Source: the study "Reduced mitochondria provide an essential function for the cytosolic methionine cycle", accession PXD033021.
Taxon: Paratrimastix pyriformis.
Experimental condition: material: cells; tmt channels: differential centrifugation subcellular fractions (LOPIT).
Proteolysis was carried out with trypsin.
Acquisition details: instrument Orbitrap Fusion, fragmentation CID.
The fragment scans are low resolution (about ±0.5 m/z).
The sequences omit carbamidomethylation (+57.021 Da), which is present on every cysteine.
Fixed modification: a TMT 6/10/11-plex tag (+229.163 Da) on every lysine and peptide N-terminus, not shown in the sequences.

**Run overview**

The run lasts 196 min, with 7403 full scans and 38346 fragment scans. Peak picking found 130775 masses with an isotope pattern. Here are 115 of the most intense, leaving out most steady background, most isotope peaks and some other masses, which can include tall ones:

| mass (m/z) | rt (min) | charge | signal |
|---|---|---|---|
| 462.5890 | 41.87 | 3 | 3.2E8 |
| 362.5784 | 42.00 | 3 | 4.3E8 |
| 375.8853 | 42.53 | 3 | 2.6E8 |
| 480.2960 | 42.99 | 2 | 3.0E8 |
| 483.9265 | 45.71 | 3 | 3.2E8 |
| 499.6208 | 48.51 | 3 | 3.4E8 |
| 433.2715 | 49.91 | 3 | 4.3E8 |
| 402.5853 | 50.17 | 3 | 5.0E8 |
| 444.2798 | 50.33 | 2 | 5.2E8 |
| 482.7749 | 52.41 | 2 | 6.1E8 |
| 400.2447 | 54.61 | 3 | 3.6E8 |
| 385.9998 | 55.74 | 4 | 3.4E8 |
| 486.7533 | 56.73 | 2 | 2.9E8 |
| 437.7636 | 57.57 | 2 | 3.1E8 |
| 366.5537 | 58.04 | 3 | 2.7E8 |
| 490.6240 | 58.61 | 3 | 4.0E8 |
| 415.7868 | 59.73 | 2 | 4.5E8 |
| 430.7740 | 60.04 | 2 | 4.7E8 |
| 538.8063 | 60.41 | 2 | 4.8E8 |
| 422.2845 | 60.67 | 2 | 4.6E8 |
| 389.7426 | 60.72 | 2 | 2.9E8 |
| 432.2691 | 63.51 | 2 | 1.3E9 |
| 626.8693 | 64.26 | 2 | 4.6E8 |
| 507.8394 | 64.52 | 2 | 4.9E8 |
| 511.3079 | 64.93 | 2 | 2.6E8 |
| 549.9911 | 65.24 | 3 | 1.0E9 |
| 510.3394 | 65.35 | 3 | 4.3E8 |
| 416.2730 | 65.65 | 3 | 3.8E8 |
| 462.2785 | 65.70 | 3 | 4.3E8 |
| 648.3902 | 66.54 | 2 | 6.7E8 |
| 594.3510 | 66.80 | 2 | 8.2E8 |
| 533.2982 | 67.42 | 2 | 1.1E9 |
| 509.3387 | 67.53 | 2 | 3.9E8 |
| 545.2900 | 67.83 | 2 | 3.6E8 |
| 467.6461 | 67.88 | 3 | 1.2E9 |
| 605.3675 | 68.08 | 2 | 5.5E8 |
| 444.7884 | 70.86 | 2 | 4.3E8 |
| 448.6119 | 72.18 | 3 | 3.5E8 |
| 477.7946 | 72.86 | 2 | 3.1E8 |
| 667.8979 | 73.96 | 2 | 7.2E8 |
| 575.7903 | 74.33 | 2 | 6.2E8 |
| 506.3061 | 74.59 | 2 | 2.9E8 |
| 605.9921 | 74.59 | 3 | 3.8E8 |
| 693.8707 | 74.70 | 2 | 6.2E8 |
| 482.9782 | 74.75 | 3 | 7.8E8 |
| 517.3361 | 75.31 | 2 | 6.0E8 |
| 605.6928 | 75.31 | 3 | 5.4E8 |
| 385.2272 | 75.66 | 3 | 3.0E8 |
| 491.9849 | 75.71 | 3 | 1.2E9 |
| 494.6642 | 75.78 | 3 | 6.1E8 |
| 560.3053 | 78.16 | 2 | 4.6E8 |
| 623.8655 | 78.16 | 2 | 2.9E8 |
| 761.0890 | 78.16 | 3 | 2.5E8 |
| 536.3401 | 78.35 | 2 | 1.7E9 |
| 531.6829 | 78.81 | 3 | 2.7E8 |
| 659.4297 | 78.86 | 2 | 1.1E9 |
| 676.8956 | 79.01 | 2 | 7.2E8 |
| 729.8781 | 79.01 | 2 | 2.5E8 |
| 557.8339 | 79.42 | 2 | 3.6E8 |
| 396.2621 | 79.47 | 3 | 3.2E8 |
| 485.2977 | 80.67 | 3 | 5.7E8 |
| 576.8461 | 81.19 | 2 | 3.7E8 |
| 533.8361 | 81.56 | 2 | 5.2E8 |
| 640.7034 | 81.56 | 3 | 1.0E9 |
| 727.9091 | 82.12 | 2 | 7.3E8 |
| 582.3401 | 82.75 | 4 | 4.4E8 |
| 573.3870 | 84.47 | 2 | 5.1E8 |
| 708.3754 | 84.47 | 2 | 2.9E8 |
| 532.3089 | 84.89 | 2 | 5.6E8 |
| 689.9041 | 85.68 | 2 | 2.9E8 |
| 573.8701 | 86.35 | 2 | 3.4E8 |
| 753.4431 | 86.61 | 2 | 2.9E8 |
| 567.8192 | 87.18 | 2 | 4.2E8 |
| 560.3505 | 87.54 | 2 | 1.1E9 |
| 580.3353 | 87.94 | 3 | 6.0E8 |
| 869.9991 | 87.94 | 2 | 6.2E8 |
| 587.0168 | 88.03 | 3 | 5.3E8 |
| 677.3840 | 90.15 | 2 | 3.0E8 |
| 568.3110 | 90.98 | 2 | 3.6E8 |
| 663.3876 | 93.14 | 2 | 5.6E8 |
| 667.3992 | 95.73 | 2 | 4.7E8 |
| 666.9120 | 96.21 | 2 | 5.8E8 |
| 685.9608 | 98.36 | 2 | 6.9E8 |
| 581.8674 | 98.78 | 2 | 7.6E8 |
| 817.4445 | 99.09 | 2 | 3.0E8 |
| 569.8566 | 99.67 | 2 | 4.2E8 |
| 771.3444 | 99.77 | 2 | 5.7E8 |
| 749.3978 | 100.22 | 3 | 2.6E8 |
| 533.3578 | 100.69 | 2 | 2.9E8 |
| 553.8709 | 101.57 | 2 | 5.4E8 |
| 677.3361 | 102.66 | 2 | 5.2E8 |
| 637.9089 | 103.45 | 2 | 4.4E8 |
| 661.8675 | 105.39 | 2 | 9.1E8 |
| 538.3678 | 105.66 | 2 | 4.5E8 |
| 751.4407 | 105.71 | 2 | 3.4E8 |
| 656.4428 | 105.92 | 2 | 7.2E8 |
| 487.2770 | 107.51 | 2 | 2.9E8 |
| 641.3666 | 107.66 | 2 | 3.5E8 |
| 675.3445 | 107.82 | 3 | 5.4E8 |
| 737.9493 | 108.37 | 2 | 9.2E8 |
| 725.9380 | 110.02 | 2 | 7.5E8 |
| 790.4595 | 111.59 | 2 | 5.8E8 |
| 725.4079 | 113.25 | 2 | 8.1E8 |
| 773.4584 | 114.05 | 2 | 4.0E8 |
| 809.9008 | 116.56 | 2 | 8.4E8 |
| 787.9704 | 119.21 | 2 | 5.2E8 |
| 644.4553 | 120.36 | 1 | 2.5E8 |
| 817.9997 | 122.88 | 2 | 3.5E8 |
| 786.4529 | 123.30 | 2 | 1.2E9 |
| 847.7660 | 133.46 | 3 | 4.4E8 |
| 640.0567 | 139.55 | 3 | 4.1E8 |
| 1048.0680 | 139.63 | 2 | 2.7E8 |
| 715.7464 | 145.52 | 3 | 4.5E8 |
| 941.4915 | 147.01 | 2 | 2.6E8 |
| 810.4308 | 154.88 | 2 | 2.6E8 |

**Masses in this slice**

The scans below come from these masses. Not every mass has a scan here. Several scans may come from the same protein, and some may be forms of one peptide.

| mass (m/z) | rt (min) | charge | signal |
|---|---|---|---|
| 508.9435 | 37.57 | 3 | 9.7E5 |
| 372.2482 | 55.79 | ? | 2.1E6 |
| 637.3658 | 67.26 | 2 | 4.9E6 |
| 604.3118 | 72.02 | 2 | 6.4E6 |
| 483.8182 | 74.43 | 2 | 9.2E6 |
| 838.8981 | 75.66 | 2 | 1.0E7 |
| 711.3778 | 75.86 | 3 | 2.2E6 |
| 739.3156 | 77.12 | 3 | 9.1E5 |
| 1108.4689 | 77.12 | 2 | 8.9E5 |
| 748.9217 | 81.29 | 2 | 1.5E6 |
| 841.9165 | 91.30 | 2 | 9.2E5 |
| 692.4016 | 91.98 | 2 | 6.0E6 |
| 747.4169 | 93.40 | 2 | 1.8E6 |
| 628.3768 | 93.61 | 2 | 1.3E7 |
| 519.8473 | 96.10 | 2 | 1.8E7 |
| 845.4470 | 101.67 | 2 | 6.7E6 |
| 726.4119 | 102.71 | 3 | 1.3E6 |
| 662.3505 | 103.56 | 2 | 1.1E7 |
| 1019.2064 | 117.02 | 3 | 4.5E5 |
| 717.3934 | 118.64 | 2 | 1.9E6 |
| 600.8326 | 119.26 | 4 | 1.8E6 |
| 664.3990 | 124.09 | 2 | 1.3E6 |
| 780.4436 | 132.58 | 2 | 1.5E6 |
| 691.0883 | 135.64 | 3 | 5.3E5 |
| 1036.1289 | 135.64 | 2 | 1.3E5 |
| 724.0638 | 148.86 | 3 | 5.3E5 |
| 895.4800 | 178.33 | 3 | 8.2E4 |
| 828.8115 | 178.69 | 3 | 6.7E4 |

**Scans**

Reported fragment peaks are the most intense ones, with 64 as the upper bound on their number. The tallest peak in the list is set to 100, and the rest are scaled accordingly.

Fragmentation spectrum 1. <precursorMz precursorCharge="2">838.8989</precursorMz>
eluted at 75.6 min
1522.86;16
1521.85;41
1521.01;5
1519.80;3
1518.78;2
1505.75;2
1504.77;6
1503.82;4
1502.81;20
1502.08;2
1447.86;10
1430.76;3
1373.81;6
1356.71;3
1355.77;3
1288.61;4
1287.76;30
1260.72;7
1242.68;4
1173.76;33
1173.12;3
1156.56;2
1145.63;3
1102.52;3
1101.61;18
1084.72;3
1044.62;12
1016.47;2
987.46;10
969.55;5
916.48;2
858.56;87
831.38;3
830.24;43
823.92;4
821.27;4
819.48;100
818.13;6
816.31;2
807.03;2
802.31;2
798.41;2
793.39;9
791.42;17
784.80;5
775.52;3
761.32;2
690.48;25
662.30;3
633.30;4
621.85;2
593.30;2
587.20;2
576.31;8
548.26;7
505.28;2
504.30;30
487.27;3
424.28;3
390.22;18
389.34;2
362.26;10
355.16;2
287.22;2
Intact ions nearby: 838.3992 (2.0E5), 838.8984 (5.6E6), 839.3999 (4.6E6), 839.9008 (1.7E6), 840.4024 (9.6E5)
Sequence: CWNEPQESIER (confidence 99%)
Annotated peaks:
m/z 287.22: y2-NH3
m/z 362.26: a1
m/z 390.22: b1
m/z 504.30: y4
m/z 505.28: y4+i
m/z 548.26: a2
m/z 576.31: b2
m/z 633.30: y5
m/z 690.48: b3
m/z 791.42: a4
m/z 819.48: b4
m/z 830.24: parent-H2O(2+)
m/z 858.56: y7
m/z 916.48: b5
m/z 969.55: y8-H2O
m/z 987.46: y8
m/z 1044.62: b6
m/z 1101.61: y9
m/z 1102.52: y9+i
m/z 1145.63: a7
m/z 1156.56: b7-NH3
m/z 1173.76: b7
m/z 1242.68: b8-H2O
m/z 1260.72: b8
m/z 1287.76: y10
m/z 1288.61: y10+i
m/z 1355.77: b9-H2O
m/z 1373.81: b9
m/z 1502.81: b10
m/z 1503.82: b10+i

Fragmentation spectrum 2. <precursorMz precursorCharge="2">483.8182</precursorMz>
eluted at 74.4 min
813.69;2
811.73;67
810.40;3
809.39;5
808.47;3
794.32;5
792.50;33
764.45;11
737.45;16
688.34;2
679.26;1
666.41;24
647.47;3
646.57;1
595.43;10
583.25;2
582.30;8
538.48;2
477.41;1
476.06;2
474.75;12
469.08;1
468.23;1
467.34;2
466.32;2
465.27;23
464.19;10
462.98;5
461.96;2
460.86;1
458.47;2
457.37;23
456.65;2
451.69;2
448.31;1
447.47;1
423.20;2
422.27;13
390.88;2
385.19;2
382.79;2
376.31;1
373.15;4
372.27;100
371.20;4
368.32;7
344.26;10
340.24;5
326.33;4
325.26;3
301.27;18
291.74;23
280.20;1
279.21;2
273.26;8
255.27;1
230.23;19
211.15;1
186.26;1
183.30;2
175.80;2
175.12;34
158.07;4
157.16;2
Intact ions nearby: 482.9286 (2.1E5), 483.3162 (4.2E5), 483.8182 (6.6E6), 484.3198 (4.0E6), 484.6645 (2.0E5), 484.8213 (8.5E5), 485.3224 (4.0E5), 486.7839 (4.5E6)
Sequence: AALPPIR (confidence 65%); alternatively another sequence or form (confidence 35%)
Annotated peaks:
m/z 158.07: y1-NH3
m/z 175.12: y1
m/z 273.26: a1
m/z 301.27: b1
m/z 344.26: a2
m/z 368.32: y3-NH3
m/z 372.27: b2
m/z 373.15: b2+i
m/z 457.37: a3
m/z 465.27: y4-NH3
m/z 466.32: y4-NH3+i
m/z 474.75: parent-H2O(2+)
m/z 582.30: b4
m/z 583.25: b4+i
m/z 595.43: y5
m/z 666.41: y6
m/z 792.50: b6

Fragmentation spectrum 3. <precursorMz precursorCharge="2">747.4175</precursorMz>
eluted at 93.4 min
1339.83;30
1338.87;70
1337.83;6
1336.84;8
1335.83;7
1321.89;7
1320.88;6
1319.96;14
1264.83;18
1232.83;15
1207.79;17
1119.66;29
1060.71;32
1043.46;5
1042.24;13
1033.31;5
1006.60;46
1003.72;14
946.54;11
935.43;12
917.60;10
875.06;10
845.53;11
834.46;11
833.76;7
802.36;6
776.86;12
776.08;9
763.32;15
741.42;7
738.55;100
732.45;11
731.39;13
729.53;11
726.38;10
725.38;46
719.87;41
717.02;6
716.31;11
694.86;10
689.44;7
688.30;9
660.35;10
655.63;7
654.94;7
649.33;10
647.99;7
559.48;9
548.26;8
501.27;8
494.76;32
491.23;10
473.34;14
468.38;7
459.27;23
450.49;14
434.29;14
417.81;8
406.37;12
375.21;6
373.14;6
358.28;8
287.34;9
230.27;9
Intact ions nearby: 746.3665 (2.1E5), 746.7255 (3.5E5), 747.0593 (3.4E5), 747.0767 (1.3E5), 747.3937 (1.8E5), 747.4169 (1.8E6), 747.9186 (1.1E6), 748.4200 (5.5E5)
Sequence: GFGGTNATAILSR (confidence 99%)
Annotated peaks:
m/z 287.34: b1
m/z 358.28: y3-NH3
m/z 375.21: y3
m/z 406.37: a2
m/z 434.29: b2
m/z 473.34: b3-H2O
m/z 491.23: b3
m/z 548.26: b4
m/z 559.48: y5
m/z 649.33: b5
m/z 660.35: y6
m/z 731.39: y7
m/z 738.55: parent-H2O(2+)
m/z 763.32: b6
m/z 834.46: b7
m/z 845.53: y8
m/z 917.60: b8-H2O
m/z 935.43: b8
m/z 946.54: y9
m/z 1003.72: y10
m/z 1006.60: b9
m/z 1060.71: y11
m/z 1119.66: b10
m/z 1207.79: y12
m/z 1232.83: b11
m/z 1319.96: b12
m/z 1320.88: b12+i

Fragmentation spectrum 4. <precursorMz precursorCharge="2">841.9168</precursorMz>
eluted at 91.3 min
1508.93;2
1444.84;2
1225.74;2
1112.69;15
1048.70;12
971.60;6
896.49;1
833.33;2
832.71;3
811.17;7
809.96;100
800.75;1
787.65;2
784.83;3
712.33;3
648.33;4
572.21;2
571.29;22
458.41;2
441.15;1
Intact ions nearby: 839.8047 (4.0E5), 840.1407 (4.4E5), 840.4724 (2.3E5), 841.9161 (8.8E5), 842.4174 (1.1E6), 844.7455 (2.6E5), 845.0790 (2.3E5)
Sequence: M[+15.9949]GYDAITDIPADR (confidence 90%)
Annotated peaks:
m/z 458.41: y4
m/z 571.29: y5
m/z 572.21: y5+i
m/z 712.33: b4
m/z 896.49: b6
m/z 971.60: y9
m/z 1112.69: b8
m/z 1225.74: b9
m/z 1508.93: b12

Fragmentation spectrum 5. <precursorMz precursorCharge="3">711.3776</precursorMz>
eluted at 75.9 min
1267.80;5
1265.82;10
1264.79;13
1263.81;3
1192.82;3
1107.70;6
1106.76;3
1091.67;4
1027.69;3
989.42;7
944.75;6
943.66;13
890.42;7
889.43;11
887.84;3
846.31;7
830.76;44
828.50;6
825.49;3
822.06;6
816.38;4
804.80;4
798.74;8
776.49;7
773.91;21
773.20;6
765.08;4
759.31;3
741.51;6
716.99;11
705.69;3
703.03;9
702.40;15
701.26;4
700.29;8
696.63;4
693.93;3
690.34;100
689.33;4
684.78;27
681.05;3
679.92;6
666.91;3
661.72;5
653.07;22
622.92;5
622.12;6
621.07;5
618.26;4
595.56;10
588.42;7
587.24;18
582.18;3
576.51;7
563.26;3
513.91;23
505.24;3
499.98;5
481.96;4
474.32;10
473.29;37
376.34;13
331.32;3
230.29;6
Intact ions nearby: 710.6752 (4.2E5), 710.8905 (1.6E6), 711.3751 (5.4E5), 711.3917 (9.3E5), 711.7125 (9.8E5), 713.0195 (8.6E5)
Sequence: EM[+15.9949]AAQIHYDQLNPK (confidence 99%)
Annotated peaks:
m/z 331.32: a1
m/z 376.34: y1
m/z 473.29: y2
m/z 474.32: y2+i
m/z 513.91: b7(2+)
m/z 587.24: y3
m/z 588.42: y3+i
m/z 595.56: b8(2+)
m/z 653.07: b9(2+)
m/z 700.29: y4
m/z 701.26: y4+i
m/z 716.99: b10(2+)
m/z 759.31: b5-NH3
m/z 776.49: b5
m/z 828.50: y5
m/z 830.76: b12(2+)
m/z 889.43: b6
m/z 890.42: b6+i
m/z 943.66: y6
m/z 944.75: y6+i
m/z 1106.76: y7

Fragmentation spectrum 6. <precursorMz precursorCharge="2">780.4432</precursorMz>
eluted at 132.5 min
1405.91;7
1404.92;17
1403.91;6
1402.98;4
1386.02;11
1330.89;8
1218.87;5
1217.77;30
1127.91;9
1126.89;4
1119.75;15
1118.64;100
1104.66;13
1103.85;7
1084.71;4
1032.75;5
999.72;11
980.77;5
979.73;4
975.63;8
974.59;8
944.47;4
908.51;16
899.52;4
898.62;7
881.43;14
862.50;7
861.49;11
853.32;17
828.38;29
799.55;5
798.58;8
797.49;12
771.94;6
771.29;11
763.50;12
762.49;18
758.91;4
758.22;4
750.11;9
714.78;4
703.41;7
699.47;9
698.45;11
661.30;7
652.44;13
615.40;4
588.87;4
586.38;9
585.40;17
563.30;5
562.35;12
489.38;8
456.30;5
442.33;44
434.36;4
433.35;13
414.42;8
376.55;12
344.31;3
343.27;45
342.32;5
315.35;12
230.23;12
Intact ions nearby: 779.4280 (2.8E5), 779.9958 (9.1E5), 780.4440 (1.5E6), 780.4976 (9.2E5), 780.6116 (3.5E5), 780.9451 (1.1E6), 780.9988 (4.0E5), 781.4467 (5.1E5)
Sequence: LVPLPTYAWDR (confidence 95%)
Annotated peaks:
m/z 315.35: a1
m/z 343.27: b1
m/z 414.42: a2
m/z 442.33: b2
m/z 652.44: b4
m/z 771.29: parent-H2O(2+)
m/z 908.51: y7
m/z 1084.71: b8
m/z 1118.64: y9
m/z 1119.75: y9+i
m/z 1217.77: y10
m/z 1218.87: y10+i
m/z 1386.02: b10

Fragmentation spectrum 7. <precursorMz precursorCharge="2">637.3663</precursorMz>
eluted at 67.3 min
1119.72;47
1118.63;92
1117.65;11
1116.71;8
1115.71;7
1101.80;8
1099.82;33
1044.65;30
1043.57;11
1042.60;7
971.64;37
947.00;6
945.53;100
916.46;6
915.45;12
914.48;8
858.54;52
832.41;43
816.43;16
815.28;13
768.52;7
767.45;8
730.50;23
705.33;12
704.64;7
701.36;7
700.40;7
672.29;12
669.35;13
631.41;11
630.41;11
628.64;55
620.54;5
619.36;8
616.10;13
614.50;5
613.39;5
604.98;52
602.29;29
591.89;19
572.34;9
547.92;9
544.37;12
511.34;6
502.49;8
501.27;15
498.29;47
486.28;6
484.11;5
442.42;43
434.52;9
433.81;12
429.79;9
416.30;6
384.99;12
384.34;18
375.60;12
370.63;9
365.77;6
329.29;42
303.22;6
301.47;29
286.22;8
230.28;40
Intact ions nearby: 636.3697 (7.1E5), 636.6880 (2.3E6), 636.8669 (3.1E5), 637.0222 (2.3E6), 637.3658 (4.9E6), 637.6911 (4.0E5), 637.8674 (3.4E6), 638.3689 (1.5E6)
Sequence: VLCQQLQR (confidence 99%)
Annotated peaks:
m/z 286.22: y2-NH3
m/z 303.22: y2
m/z 329.29: b1
m/z 416.30: y3
m/z 442.42: b2
m/z 544.37: y4
m/z 602.29: b3
m/z 628.64: parent-H2O(2+)
m/z 730.50: b4
m/z 832.41: y6
m/z 858.54: b5
m/z 945.53: y7
m/z 971.64: b6
m/z 1099.82: b7

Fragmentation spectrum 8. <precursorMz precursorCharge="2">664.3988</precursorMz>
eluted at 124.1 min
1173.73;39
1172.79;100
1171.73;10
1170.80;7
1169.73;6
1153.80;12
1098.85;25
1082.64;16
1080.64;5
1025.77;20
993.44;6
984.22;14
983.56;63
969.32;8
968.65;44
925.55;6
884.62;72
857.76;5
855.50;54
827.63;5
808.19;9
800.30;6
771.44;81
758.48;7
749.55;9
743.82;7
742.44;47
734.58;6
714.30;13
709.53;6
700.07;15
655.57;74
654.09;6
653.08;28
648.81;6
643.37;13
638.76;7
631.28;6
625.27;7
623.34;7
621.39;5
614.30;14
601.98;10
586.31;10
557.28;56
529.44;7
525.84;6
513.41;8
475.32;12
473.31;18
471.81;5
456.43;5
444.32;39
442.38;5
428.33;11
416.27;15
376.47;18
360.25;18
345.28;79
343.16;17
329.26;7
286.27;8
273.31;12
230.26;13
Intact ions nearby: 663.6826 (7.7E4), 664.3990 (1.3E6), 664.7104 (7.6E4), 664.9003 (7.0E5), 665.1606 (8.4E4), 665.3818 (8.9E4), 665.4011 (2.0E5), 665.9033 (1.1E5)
Sequence: DVLGQLLGGAR (confidence 99%)
Annotated peaks:
m/z 343.16: y4-NH3
m/z 345.28: b1
m/z 360.25: y4
m/z 416.27: a2
m/z 444.32: b2
m/z 473.31: y5
m/z 529.44: a3
m/z 557.28: b3
m/z 586.31: y6 or a4
m/z 614.30: b4
m/z 655.57: parent-H2O(2+)
m/z 714.30: y7
m/z 742.44: b5
m/z 771.44: y8
m/z 827.63: a6
m/z 855.50: b6
m/z 884.62: y9
m/z 968.65: b7
m/z 983.56: y10
m/z 1025.77: b8
m/z 1082.64: b9
m/z 1153.80: b10

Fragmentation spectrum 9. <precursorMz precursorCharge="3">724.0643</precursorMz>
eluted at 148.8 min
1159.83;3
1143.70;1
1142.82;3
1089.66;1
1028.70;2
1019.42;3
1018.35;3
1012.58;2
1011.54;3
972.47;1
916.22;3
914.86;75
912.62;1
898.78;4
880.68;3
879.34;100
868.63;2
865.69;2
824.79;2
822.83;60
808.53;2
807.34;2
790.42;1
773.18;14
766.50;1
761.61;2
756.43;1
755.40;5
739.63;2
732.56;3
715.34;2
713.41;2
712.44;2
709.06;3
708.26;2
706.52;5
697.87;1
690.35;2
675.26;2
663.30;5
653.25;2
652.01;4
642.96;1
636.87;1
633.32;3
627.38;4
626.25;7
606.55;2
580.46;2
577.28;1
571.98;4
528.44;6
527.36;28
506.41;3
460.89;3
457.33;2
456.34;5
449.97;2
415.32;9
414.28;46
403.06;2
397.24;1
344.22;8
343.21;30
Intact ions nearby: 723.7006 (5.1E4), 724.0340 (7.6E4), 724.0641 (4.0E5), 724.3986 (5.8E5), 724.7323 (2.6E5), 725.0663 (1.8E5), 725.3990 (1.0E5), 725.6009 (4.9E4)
Sequence: LLAPGGCIMCLEVIAPAR (confidence 99%)
Annotated peaks:
m/z 343.21: y3 or b1
m/z 414.28: y4
m/z 415.32: y4+i
m/z 456.34: b2
m/z 457.33: b2+i
m/z 527.36: y5 or b3
m/z 580.46: y10(2+)
m/z 626.25: y6
m/z 627.38: y6+i
m/z 652.01: b10(2+)
m/z 755.40: y7
m/z 756.43: y7+i
m/z 773.18: b12(2+)
m/z 822.83: y15(2+) or b13(2+)
m/z 868.63: y8
m/z 879.34: b14(2+)
m/z 914.86: y17(2+) or b15(2+)
m/z 1028.70: y9

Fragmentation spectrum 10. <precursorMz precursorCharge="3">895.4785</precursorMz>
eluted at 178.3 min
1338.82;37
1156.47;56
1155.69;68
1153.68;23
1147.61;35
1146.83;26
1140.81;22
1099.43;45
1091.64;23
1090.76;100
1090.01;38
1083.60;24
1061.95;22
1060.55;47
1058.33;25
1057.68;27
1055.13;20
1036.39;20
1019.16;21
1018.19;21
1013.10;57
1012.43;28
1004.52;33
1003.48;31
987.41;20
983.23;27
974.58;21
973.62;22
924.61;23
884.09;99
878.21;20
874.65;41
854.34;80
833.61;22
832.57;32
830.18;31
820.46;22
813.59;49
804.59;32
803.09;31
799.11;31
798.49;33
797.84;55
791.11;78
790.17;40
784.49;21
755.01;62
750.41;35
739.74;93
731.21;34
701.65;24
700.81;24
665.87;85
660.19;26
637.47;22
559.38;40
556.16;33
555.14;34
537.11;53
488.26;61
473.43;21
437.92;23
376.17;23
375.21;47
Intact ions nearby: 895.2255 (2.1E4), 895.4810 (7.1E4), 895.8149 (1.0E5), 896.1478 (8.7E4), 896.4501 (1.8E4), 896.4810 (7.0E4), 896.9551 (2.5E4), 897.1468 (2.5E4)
Compared with scan 3, the neutral mass is about 1190.59 Da heavier. Recurring here: that scan's y3, y5, y10 and y11.
Sequence: TDPLFAVVNSFGFGGTNATAILSR (confidence 90%)
Annotated peaks:
m/z 375.21: y3
m/z 437.92: b6(2+)
m/z 488.26: y4
m/z 559.38: y5
m/z 637.47: b10(2+)
m/z 739.74: b12(2+)
m/z 832.57: b14-H2O(2+)
m/z 973.62: b7
m/z 1003.48: y10
m/z 1013.10: b18(2+)
m/z 1060.55: y11
m/z 1090.01: b20-H2O(2+)
m/z 1099.43: b20(2+)
m/z 1146.83: b21-H2O(2+)
m/z 1155.69: b21(2+)

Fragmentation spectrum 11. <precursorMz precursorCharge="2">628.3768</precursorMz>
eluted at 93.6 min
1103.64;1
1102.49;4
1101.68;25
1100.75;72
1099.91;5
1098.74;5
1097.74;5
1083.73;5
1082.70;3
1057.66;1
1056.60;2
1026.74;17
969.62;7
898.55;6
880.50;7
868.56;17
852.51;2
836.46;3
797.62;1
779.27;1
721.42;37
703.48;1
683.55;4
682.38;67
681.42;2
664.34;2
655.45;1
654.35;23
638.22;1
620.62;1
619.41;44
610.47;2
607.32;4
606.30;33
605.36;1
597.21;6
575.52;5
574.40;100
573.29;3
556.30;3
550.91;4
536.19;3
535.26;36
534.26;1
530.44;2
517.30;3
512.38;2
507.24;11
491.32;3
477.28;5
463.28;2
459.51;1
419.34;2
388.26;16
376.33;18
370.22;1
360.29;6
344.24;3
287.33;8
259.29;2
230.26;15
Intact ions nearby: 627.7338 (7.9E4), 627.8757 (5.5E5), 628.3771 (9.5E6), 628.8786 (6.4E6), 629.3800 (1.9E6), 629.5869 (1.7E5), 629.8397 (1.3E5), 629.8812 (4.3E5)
Sequence: GTFFPTK (confidence 99%)
Annotated peaks:
m/z 259.29: a1
m/z 287.33: b1
m/z 360.29: a2
m/z 370.22: b2-H2O
m/z 376.33: y1
m/z 388.26: b2
m/z 477.28: y2
m/z 507.24: a3
m/z 517.30: b3-H2O
m/z 535.26: b3
m/z 536.19: b3+i
m/z 556.30: y3-H2O
m/z 574.40: y3
m/z 575.52: y3+i
m/z 619.41: parent-H2O(2+)
m/z 654.35: a4
m/z 664.34: b4-H2O
m/z 682.38: b4
m/z 683.55: b4+i
m/z 703.48: y4-H2O
m/z 721.42: y4
m/z 852.51: a6
m/z 868.56: y5
m/z 880.50: b6
m/z 969.62: y6

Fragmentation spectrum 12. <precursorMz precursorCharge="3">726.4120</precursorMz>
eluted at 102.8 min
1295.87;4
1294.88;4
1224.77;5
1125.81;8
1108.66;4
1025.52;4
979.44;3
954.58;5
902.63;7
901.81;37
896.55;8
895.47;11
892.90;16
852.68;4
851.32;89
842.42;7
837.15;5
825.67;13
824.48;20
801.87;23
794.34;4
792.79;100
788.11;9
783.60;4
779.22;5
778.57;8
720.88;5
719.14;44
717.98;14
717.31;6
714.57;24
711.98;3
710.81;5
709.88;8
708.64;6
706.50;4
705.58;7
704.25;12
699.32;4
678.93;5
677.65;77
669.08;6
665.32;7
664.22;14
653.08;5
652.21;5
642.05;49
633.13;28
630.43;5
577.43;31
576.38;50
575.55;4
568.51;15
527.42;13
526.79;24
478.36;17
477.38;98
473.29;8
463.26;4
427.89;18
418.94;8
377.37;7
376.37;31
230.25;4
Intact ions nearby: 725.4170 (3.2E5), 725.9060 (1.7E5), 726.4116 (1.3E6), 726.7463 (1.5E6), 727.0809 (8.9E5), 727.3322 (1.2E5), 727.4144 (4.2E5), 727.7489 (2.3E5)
Sequence: ESIASHVVTEATFVTK (confidence 99%)
Annotated peaks:
m/z 376.37: y1
m/z 377.37: y1+i
m/z 427.89: b6(2+)
m/z 477.38: y2
m/z 478.36: y2+i
m/z 526.79: b8(2+)
m/z 568.51: b9-H2O(2+)
m/z 576.38: y3
m/z 630.43: b4
m/z 633.13: b10-H2O(2+)
m/z 642.05: b10(2+)
m/z 677.65: b11(2+)
m/z 699.32: b5-H2O
m/z 705.58: y4-H2O
m/z 717.31: b5
m/z 719.14: b12-H2O(2+)
m/z 801.87: b13(2+)
m/z 824.48: y5
m/z 825.67: y5+i
m/z 851.32: b14(2+)
m/z 892.90: b15-H2O(2+) or b15-NH3(2+)
m/z 895.47: y6
m/z 896.55: y6+i
m/z 901.81: b15(2+)
m/z 1125.81: y8
m/z 1224.77: y9

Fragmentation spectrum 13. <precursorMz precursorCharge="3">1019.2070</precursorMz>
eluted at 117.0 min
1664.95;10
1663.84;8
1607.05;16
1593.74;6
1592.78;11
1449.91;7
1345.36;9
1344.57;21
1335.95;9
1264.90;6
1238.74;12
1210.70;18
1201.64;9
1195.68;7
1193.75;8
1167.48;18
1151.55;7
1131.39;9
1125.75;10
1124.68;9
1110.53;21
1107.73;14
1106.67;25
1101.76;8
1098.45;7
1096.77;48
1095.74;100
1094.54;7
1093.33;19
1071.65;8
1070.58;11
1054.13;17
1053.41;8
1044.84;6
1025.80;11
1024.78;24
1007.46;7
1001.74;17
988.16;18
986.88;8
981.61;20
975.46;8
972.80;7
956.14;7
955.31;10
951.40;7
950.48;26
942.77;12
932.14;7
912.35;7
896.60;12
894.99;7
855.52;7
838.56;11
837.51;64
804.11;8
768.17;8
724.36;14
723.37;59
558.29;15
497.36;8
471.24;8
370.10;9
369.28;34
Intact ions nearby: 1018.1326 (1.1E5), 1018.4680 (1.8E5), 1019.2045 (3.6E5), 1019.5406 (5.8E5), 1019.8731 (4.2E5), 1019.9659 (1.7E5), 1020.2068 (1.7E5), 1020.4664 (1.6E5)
Sequence: QISPQAGLAPGDEIGGAASGVINPEQPPR (confidence 99%)
Annotated peaks:
m/z 369.28: y3
m/z 370.10: y3+i
m/z 471.24: b2
m/z 497.36: y4
m/z 558.29: b3
m/z 723.37: y6
m/z 724.36: y6+i
m/z 804.11: b14(2+)
m/z 837.51: y7
m/z 838.56: y7+i
m/z 894.99: y18-H2O(2+)
m/z 896.60: b17(2+)
m/z 932.14: b18(2+)
m/z 950.48: y8
m/z 951.40: y8+i
m/z 975.46: b19(2+)
m/z 1024.78: b8
m/z 1025.80: b8+i
m/z 1044.84: b21-H2O(2+)
m/z 1095.74: b9
m/z 1096.77: b9+i
m/z 1101.76: y23(2+)
m/z 1106.67: y10
m/z 1107.73: y10+i
m/z 1110.53: b22(2+)
m/z 1167.48: b23(2+)
m/z 1193.75: y11
m/z 1264.90: y12
m/z 1344.57: b26(2+)
m/z 1449.91: y15
m/z 1607.05: b14
m/z 1663.84: b15

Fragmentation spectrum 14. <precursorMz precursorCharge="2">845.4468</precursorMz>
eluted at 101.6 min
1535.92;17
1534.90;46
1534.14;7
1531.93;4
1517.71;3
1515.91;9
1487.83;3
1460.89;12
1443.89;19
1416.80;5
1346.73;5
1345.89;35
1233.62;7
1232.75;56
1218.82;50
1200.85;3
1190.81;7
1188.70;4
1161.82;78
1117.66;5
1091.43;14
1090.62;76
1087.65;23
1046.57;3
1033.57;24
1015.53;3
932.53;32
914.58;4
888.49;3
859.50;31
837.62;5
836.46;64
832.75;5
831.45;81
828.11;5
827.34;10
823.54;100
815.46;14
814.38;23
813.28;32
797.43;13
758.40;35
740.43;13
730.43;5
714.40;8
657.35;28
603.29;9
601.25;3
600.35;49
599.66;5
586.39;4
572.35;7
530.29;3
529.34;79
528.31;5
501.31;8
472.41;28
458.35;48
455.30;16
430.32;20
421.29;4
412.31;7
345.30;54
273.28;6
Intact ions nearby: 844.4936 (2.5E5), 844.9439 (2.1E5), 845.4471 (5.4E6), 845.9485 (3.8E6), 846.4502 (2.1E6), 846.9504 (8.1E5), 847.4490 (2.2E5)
Sequence: DLAAGTTPMMPTVR (confidence 99%)
Annotated peaks:
m/z 345.30: b1
m/z 430.32: a2
m/z 455.30: y4-NH3
m/z 458.35: b2
m/z 472.41: y4
m/z 501.31: a3
m/z 529.34: b3
m/z 530.29: b3+i
m/z 586.39: y5-NH3
m/z 600.35: b4
m/z 601.25: b4+i
m/z 603.29: y5
m/z 657.35: b5
m/z 730.43: a6
m/z 740.43: b6-H2O
m/z 758.40: b6
m/z 831.45: y7
m/z 836.46: parent-H2O(2+)
m/z 859.50: b7
m/z 914.58: y8-H2O
m/z 932.53: y8
m/z 1015.53: y9-H2O
m/z 1033.57: y9
m/z 1087.65: b9
m/z 1090.62: y10
m/z 1091.43: y10+i
m/z 1161.82: y11
m/z 1218.82: b10
m/z 1232.75: y12
m/z 1233.62: y12+i
m/z 1345.89: y13
m/z 1346.73: y13+i
m/z 1416.80: b12
m/z 1487.83: a13
m/z 1515.91: b13

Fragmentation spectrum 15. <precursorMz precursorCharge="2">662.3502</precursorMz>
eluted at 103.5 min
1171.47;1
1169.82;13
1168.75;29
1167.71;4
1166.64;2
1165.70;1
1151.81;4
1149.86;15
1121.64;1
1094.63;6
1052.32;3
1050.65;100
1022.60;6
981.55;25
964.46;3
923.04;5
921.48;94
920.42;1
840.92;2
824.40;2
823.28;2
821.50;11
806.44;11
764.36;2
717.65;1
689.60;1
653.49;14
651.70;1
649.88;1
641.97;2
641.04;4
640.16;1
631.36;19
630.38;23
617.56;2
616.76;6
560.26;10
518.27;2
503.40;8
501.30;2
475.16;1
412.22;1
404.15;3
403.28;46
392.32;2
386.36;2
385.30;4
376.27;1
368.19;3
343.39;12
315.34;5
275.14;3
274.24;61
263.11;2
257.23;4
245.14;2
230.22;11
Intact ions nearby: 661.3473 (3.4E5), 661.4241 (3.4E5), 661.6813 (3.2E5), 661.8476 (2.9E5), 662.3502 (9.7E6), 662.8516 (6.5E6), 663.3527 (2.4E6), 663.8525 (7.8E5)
Sequence: LCGVFDEVR (confidence 99%)
Annotated peaks:
m/z 257.23: y2-NH3
m/z 274.24: y2
m/z 315.34: a1
m/z 343.39: b1
m/z 385.30: y3-H2O
m/z 403.28: y3
m/z 404.15: y3+i
m/z 503.40: b2
m/z 518.27: y4
m/z 560.26: b3
m/z 653.49: parent-H2O(2+)
m/z 764.36: y6
m/z 806.44: b5
m/z 821.50: y7
m/z 921.48: b6
m/z 964.46: y8-NH3
m/z 981.55: y8
m/z 1022.60: a7
m/z 1050.65: b7
m/z 1149.86: b8

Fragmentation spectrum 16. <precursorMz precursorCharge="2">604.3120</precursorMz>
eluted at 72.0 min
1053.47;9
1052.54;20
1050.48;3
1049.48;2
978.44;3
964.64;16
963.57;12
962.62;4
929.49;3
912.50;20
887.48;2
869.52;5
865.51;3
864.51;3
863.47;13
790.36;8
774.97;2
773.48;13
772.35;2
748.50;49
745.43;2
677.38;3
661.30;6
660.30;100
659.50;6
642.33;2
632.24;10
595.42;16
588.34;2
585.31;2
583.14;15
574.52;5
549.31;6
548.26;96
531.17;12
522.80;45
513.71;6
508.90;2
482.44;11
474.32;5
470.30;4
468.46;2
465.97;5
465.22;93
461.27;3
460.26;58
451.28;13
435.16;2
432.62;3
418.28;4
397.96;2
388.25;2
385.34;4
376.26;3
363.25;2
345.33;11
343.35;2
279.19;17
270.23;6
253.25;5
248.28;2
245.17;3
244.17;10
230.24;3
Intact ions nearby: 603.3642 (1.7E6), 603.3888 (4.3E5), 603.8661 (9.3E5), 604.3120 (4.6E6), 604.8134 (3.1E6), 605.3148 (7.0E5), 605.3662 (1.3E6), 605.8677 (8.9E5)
Sequence: DDAELRPY (confidence 99%)
Annotated peaks:
m/z 279.19: y2
m/z 345.33: b1
m/z 418.28: y3-NH3
m/z 460.26: b2
m/z 461.27: b2+i
m/z 465.22: b6(2+)
m/z 531.17: b3
m/z 548.26: y4
m/z 549.31: y4+i
m/z 595.42: parent-H2O(2+)
m/z 642.33: b4-H2O
m/z 659.50: y5-H2O
m/z 660.30: b4
m/z 661.30: b4+i
m/z 677.38: y5
m/z 748.50: y6
m/z 773.48: b5
m/z 863.47: y7
m/z 864.51: y7+i
m/z 912.50: b6-NH3
m/z 929.49: b6

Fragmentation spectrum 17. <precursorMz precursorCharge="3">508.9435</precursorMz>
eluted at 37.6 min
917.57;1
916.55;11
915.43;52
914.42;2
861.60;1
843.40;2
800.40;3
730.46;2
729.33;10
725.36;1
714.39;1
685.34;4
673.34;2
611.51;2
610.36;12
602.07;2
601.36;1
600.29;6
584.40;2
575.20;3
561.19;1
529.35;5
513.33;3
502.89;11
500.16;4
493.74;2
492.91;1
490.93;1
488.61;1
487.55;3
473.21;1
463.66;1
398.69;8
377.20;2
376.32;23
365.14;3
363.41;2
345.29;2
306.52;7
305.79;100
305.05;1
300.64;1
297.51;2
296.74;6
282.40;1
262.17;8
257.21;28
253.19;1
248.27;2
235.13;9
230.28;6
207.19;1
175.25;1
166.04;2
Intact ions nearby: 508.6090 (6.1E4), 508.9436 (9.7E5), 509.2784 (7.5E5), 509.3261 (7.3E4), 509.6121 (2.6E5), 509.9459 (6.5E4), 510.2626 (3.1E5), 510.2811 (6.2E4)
Sequence: GGANAEADPHK (confidence 99%)
Annotated peaks:
m/z 257.21: y2(2+)
m/z 305.79: y3(2+)
m/z 376.32: y1
m/z 377.20: y1+i
m/z 398.69: y5(2+)
m/z 502.89: parent-H2O(3+)
m/z 513.33: y2
m/z 529.35: b4
m/z 575.20: b10(2+)
m/z 600.29: b5
m/z 601.36: b5+i
m/z 610.36: y3
m/z 611.51: y3+i
m/z 729.33: b6
m/z 730.46: b6+i
m/z 800.40: b7
m/z 915.43: b8
m/z 916.55: b8+i

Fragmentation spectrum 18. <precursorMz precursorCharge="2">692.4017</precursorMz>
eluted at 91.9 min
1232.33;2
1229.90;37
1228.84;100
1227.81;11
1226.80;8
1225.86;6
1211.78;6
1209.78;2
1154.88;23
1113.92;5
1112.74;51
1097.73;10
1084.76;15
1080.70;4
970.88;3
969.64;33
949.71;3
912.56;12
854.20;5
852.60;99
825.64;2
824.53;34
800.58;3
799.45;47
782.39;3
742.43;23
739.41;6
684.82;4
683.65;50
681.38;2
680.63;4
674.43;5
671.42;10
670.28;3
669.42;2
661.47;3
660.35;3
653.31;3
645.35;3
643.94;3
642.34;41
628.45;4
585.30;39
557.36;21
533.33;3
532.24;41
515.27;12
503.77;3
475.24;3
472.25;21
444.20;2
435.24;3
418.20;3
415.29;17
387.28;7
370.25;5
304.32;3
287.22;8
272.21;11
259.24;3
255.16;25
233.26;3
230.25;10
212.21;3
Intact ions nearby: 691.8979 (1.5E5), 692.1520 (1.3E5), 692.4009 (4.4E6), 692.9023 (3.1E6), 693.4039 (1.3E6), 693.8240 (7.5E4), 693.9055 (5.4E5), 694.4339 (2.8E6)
Sequence: GQGLGPLPYPR (confidence 99%)
Annotated peaks:
m/z 255.16: y2-NH3
m/z 259.24: a1
m/z 272.21: y2
m/z 287.22: b1
m/z 387.28: a2
m/z 415.29: b2
m/z 418.20: y3-NH3
m/z 435.24: y3
m/z 444.20: a3
m/z 472.25: b3
m/z 515.27: y4-NH3
m/z 532.24: y4
m/z 533.33: y4+i
m/z 557.36: a4
m/z 585.30: b4
m/z 628.45: y5-NH3
m/z 642.34: b5
m/z 645.35: y5
m/z 683.65: parent-H2O(2+)
m/z 739.41: b6
m/z 742.43: y6
m/z 782.39: y7-NH3
m/z 799.45: y7
m/z 800.58: y7+i
m/z 852.60: b7
m/z 912.56: y8
m/z 949.71: b8
m/z 969.64: y9
m/z 1080.70: y10-NH3
m/z 1084.76: a9
m/z 1097.73: y10
m/z 1112.74: b9
m/z 1113.92: b9+i
m/z 1209.78: b10

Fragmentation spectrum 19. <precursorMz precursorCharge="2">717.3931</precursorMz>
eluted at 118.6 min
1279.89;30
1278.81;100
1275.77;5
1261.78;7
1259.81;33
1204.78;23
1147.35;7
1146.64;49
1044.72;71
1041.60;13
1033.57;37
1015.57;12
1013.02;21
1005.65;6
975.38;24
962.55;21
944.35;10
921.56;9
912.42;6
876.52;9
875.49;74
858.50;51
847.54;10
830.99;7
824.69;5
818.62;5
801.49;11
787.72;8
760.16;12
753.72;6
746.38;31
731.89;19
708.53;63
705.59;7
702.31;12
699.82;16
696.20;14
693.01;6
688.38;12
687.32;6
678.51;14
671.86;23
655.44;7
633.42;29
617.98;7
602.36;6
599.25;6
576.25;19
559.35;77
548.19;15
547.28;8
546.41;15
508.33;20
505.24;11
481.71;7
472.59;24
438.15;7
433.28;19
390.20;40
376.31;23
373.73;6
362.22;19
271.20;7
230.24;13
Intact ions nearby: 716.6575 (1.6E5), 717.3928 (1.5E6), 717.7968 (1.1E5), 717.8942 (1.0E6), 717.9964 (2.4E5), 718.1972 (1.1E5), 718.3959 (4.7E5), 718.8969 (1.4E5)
Sequence: CWGLESALLR (confidence 99%)
Annotated peaks:
m/z 362.22: a1
m/z 390.20: b1
m/z 472.59: y4
m/z 548.19: a2
m/z 559.35: y5
m/z 576.25: b2
m/z 633.42: b3
m/z 688.38: y6
m/z 708.53: parent-H2O(2+)
m/z 746.38: b4
m/z 801.49: y7
m/z 847.54: a5
m/z 858.50: y8
m/z 875.49: b5
m/z 876.52: b5+i
m/z 962.55: b6
m/z 1005.65: a7
m/z 1015.57: b7-H2O
m/z 1033.57: b7
m/z 1044.72: y9
m/z 1146.64: b8
m/z 1259.81: b9

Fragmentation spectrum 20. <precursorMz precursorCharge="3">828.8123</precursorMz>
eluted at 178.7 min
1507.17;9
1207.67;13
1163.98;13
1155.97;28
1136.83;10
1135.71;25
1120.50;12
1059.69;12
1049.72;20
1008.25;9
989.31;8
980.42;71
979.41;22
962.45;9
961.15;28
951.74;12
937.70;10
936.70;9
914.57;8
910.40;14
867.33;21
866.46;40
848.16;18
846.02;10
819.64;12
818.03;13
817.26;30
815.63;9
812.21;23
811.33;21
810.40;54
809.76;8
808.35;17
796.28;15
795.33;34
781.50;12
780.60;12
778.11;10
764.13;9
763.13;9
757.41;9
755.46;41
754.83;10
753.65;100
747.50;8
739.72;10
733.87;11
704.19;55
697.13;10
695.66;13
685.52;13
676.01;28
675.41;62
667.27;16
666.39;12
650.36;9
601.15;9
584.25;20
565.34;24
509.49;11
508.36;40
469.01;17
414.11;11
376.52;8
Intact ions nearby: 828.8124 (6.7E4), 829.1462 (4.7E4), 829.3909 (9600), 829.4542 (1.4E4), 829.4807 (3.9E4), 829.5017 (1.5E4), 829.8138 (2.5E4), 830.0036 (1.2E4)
Sequence: ALGLPALAINWGVLAETGYVAR (confidence 99%)
Annotated peaks:
m/z 508.36: y4
m/z 509.49: y4+i
m/z 565.34: y5
m/z 584.25: b4
m/z 666.39: y6
m/z 675.41: b11(2+)
m/z 704.19: b12(2+)
m/z 753.65: b13(2+)
m/z 795.33: y7
m/z 796.28: y7+i
m/z 810.40: y15(2+) or b14(2+)
m/z 846.02: b15(2+)
m/z 866.46: y8
m/z 910.40: b16(2+)
m/z 936.70: b8
m/z 962.45: y9-NH3
m/z 979.41: y9
m/z 980.42: b18-H2O(2+)
m/z 989.31: b18(2+)
m/z 1049.72: b9
m/z 1120.50: b20(2+)
m/z 1135.71: y11
m/z 1136.83: y11+i
m/z 1155.97: b21(2+)

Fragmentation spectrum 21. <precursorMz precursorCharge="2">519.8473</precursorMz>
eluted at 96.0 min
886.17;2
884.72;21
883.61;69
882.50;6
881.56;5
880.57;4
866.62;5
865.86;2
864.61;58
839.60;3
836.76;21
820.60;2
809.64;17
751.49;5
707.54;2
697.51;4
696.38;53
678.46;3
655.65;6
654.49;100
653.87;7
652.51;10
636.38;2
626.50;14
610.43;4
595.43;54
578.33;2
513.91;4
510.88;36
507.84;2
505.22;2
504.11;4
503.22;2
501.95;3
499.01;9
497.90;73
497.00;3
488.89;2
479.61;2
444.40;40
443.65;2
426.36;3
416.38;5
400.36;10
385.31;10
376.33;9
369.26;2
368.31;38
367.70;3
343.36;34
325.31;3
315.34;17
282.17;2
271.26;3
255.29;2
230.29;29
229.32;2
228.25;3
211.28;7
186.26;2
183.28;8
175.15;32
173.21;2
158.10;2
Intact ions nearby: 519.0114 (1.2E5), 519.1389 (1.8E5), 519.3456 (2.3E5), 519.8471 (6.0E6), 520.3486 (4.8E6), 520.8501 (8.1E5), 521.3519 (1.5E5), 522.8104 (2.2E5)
Sequence: LTPLPIR (confidence 99%)
Annotated peaks:
m/z 158.10: y1-NH3
m/z 175.15: y1
m/z 271.26: y2-NH3
m/z 315.34: a1
m/z 343.36: b1
m/z 368.31: y3-NH3
m/z 369.26: y3-NH3+i
m/z 385.31: y3
m/z 416.38: a2
m/z 426.36: b2-H2O
m/z 444.40: b2
m/z 510.88: parent-H2O(2+)
m/z 578.33: y5-NH3
m/z 595.43: y5
m/z 626.50: a4
m/z 654.49: b4
m/z 655.65: b4+i
m/z 678.46: y6-H2O
m/z 696.38: y6
m/z 697.51: y6+i
m/z 751.49: b5
m/z 864.61: b6

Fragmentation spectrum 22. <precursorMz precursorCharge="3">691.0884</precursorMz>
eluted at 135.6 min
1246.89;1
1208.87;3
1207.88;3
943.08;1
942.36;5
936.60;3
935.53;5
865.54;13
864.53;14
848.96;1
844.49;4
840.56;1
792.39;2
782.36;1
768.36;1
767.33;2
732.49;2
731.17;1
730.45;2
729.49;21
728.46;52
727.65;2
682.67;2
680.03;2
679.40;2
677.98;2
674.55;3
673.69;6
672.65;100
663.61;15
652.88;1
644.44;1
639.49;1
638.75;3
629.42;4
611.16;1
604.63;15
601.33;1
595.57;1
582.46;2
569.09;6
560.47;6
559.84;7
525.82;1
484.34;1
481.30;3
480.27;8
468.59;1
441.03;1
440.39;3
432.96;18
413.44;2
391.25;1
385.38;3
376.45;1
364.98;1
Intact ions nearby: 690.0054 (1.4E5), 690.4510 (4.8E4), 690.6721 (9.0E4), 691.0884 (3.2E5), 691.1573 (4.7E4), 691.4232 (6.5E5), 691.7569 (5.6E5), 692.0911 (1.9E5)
Sequence: GASALVPPTIAPPSVVPLR (confidence 90%)
Annotated peaks:
m/z 385.38: y3
m/z 432.96: y8(2+)
m/z 559.84: b10-H2O(2+)
m/z 569.09: b10(2+)
m/z 604.63: b11(2+)
m/z 629.42: b5
m/z 663.61: y13-H2O(2+)
m/z 672.65: y13(2+)
m/z 728.46: b6
m/z 729.49: b6+i
m/z 864.53: y8
m/z 935.53: y9
m/z 936.60: y9+i
m/z 1207.88: b11

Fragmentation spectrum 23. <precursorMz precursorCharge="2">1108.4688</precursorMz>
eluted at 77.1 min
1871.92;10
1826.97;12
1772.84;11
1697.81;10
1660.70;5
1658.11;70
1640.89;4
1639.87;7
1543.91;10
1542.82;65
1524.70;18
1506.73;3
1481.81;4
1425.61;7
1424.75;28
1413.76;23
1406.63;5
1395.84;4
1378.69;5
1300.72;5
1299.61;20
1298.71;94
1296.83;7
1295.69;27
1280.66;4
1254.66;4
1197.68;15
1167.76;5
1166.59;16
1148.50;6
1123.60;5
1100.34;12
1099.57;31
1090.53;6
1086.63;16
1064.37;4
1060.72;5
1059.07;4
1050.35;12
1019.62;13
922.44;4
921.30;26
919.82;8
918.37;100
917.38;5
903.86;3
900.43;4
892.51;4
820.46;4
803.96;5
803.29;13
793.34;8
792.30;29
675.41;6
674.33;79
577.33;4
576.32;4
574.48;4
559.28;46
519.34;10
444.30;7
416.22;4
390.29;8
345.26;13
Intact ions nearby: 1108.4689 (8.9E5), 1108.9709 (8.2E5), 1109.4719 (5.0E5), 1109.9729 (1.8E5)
Sequence: DVDDEDTFEEGSEESAGR (confidence 99%)
Annotated peaks:
m/z 345.26: b1
m/z 390.29: y4
m/z 416.22: a2
m/z 444.30: b2
m/z 519.34: y5
m/z 559.28: b3
m/z 674.33: b4
m/z 675.41: b4+i
m/z 792.30: y8
m/z 793.34: y8+i
m/z 803.29: b5
m/z 820.46: y15-H2O(2+)
m/z 900.43: b6-H2O
m/z 918.37: b6
m/z 921.30: y9
m/z 922.44: y9+i
m/z 1019.62: b7
m/z 1050.35: y10
m/z 1099.57: parent-H2O(2+)
m/z 1148.50: b8-H2O
m/z 1166.59: b8
m/z 1167.76: b8+i
m/z 1197.68: y11
m/z 1280.66: y12-H2O
m/z 1295.69: b9
m/z 1296.83: b9+i
m/z 1298.71: y12
m/z 1299.61: y12+i
m/z 1395.84: y13-H2O
m/z 1406.63: b10-H2O
m/z 1413.76: y13
m/z 1424.75: b10
m/z 1425.61: b10+i
m/z 1481.81: b11
m/z 1524.70: y14-H2O
m/z 1542.82: y14
m/z 1543.91: y14+i
m/z 1639.87: y15-H2O
m/z 1658.11: y15
m/z 1697.81: b13
m/z 1772.84: y16
m/z 1826.97: b14
m/z 1871.92: y17

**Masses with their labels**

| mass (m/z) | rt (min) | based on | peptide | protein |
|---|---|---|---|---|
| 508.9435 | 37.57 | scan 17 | GGANAEADPHK | Highly reducing polyketide synthase sdnO (A0ABQ8UFG9) |
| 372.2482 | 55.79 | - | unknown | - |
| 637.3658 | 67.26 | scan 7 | VLCQQLQR | Highly reducing polyketide synthase sdnO (A0ABQ8UFG9) |
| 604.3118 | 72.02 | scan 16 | DDAELRPY | Highly reducing polyketide synthase sdnO (A0ABQ8UFG9) |
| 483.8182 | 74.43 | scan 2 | AALPPIR (uncertain) | Highly reducing polyketide synthase sdnO (A0ABQ8UFG9), if the peptide is right |
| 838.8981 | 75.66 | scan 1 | CWNEPQESIER | Highly reducing polyketide synthase sdnO (A0ABQ8UFG9) |
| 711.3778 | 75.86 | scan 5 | EM[+15.9949]AAQIHYDQLNPK | Highly reducing polyketide synthase sdnO (A0ABQ8UFG9) |
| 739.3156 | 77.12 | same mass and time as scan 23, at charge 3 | DVDDEDTFEEGSEESAGR | Highly reducing polyketide synthase sdnO (A0ABQ8UFG9) |
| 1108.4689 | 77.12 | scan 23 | DVDDEDTFEEGSEESAGR | Highly reducing polyketide synthase sdnO (A0ABQ8UFG9) |
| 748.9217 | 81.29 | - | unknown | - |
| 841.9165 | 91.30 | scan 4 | M[+15.9949]GYDAITDIPADR | Highly reducing polyketide synthase sdnO (A0ABQ8UFG9) |
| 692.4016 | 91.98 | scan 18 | GQGLGPLPYPR | Highly reducing polyketide synthase sdnO (A0ABQ8UFG9) |
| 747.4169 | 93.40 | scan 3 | GFGGTNATAILSR | Highly reducing polyketide synthase sdnO (A0ABQ8UFG9) |
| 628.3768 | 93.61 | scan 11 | GTFFPTK | Highly reducing polyketide synthase sdnO (A0ABQ8UFG9) |
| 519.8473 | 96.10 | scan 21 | LTPLPIR | Highly reducing polyketide synthase sdnO (A0ABQ8UFG9) |
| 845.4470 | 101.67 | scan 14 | DLAAGTTPMMPTVR | Highly reducing polyketide synthase sdnO (A0ABQ8UFG9) |
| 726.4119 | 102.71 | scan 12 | ESIASHVVTEATFVTK | Highly reducing polyketide synthase sdnO (A0ABQ8UFG9) |
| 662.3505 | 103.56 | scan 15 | LCGVFDEVR | Highly reducing polyketide synthase sdnO (A0ABQ8UFG9) |
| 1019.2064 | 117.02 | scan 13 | QISPQAGLAPGDEIGGAASGVINPEQPPR | Highly reducing polyketide synthase sdnO (A0ABQ8UFG9) |
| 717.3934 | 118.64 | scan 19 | CWGLESALLR | Highly reducing polyketide synthase sdnO (A0ABQ8UFG9) |
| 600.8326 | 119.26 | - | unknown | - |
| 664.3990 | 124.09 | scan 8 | DVLGQLLGGAR | Highly reducing polyketide synthase sdnO (A0ABQ8UFG9) |
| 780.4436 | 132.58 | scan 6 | LVPLPTYAWDR | Highly reducing polyketide synthase sdnO (A0ABQ8UFG9) |
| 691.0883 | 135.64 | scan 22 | GASALVPPTIAPPSVVPLR | Highly reducing polyketide synthase sdnO (A0ABQ8UFG9) |
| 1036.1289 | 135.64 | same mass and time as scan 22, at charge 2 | GASALVPPTIAPPSVVPLR | Highly reducing polyketide synthase sdnO (A0ABQ8UFG9) |
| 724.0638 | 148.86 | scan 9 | LLAPGGCIMCLEVIAPAR | Highly reducing polyketide synthase sdnO (A0ABQ8UFG9) |
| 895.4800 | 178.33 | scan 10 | TDPLFAVVNSFGFGGTNATAILSR | Highly reducing polyketide synthase sdnO (A0ABQ8UFG9) |
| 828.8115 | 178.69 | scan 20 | ALGLPALAINWGVLAETGYVAR | Highly reducing polyketide synthase sdnO (A0ABQ8UFG9) |

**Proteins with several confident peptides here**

- Scans 1, 3, 4, 5, 6, 7, 8, 9, 10, 11, 12, 13, 14, 15, 16, 17, 18, 19, 20, 21, 22 and 23: 22 peptides of Highly reducing polyketide synthase sdnO (PAPYR_8743, A0ABQ8UFG9). These scans cover residues 76-88, 419-432, 456-479, 572-600, 980-990, 993-1003, 1104-1114, 1239-1245, 1388-1401, 1493-1500, 1547-1554, 1672-1689, 1866-1874, 1887-1896, 2169-2184, 2379-2385, 2422-2451, 2690-2711, 2734-2744 and 2762-2779 of its 3497 residues. Scan 2 may belong here too.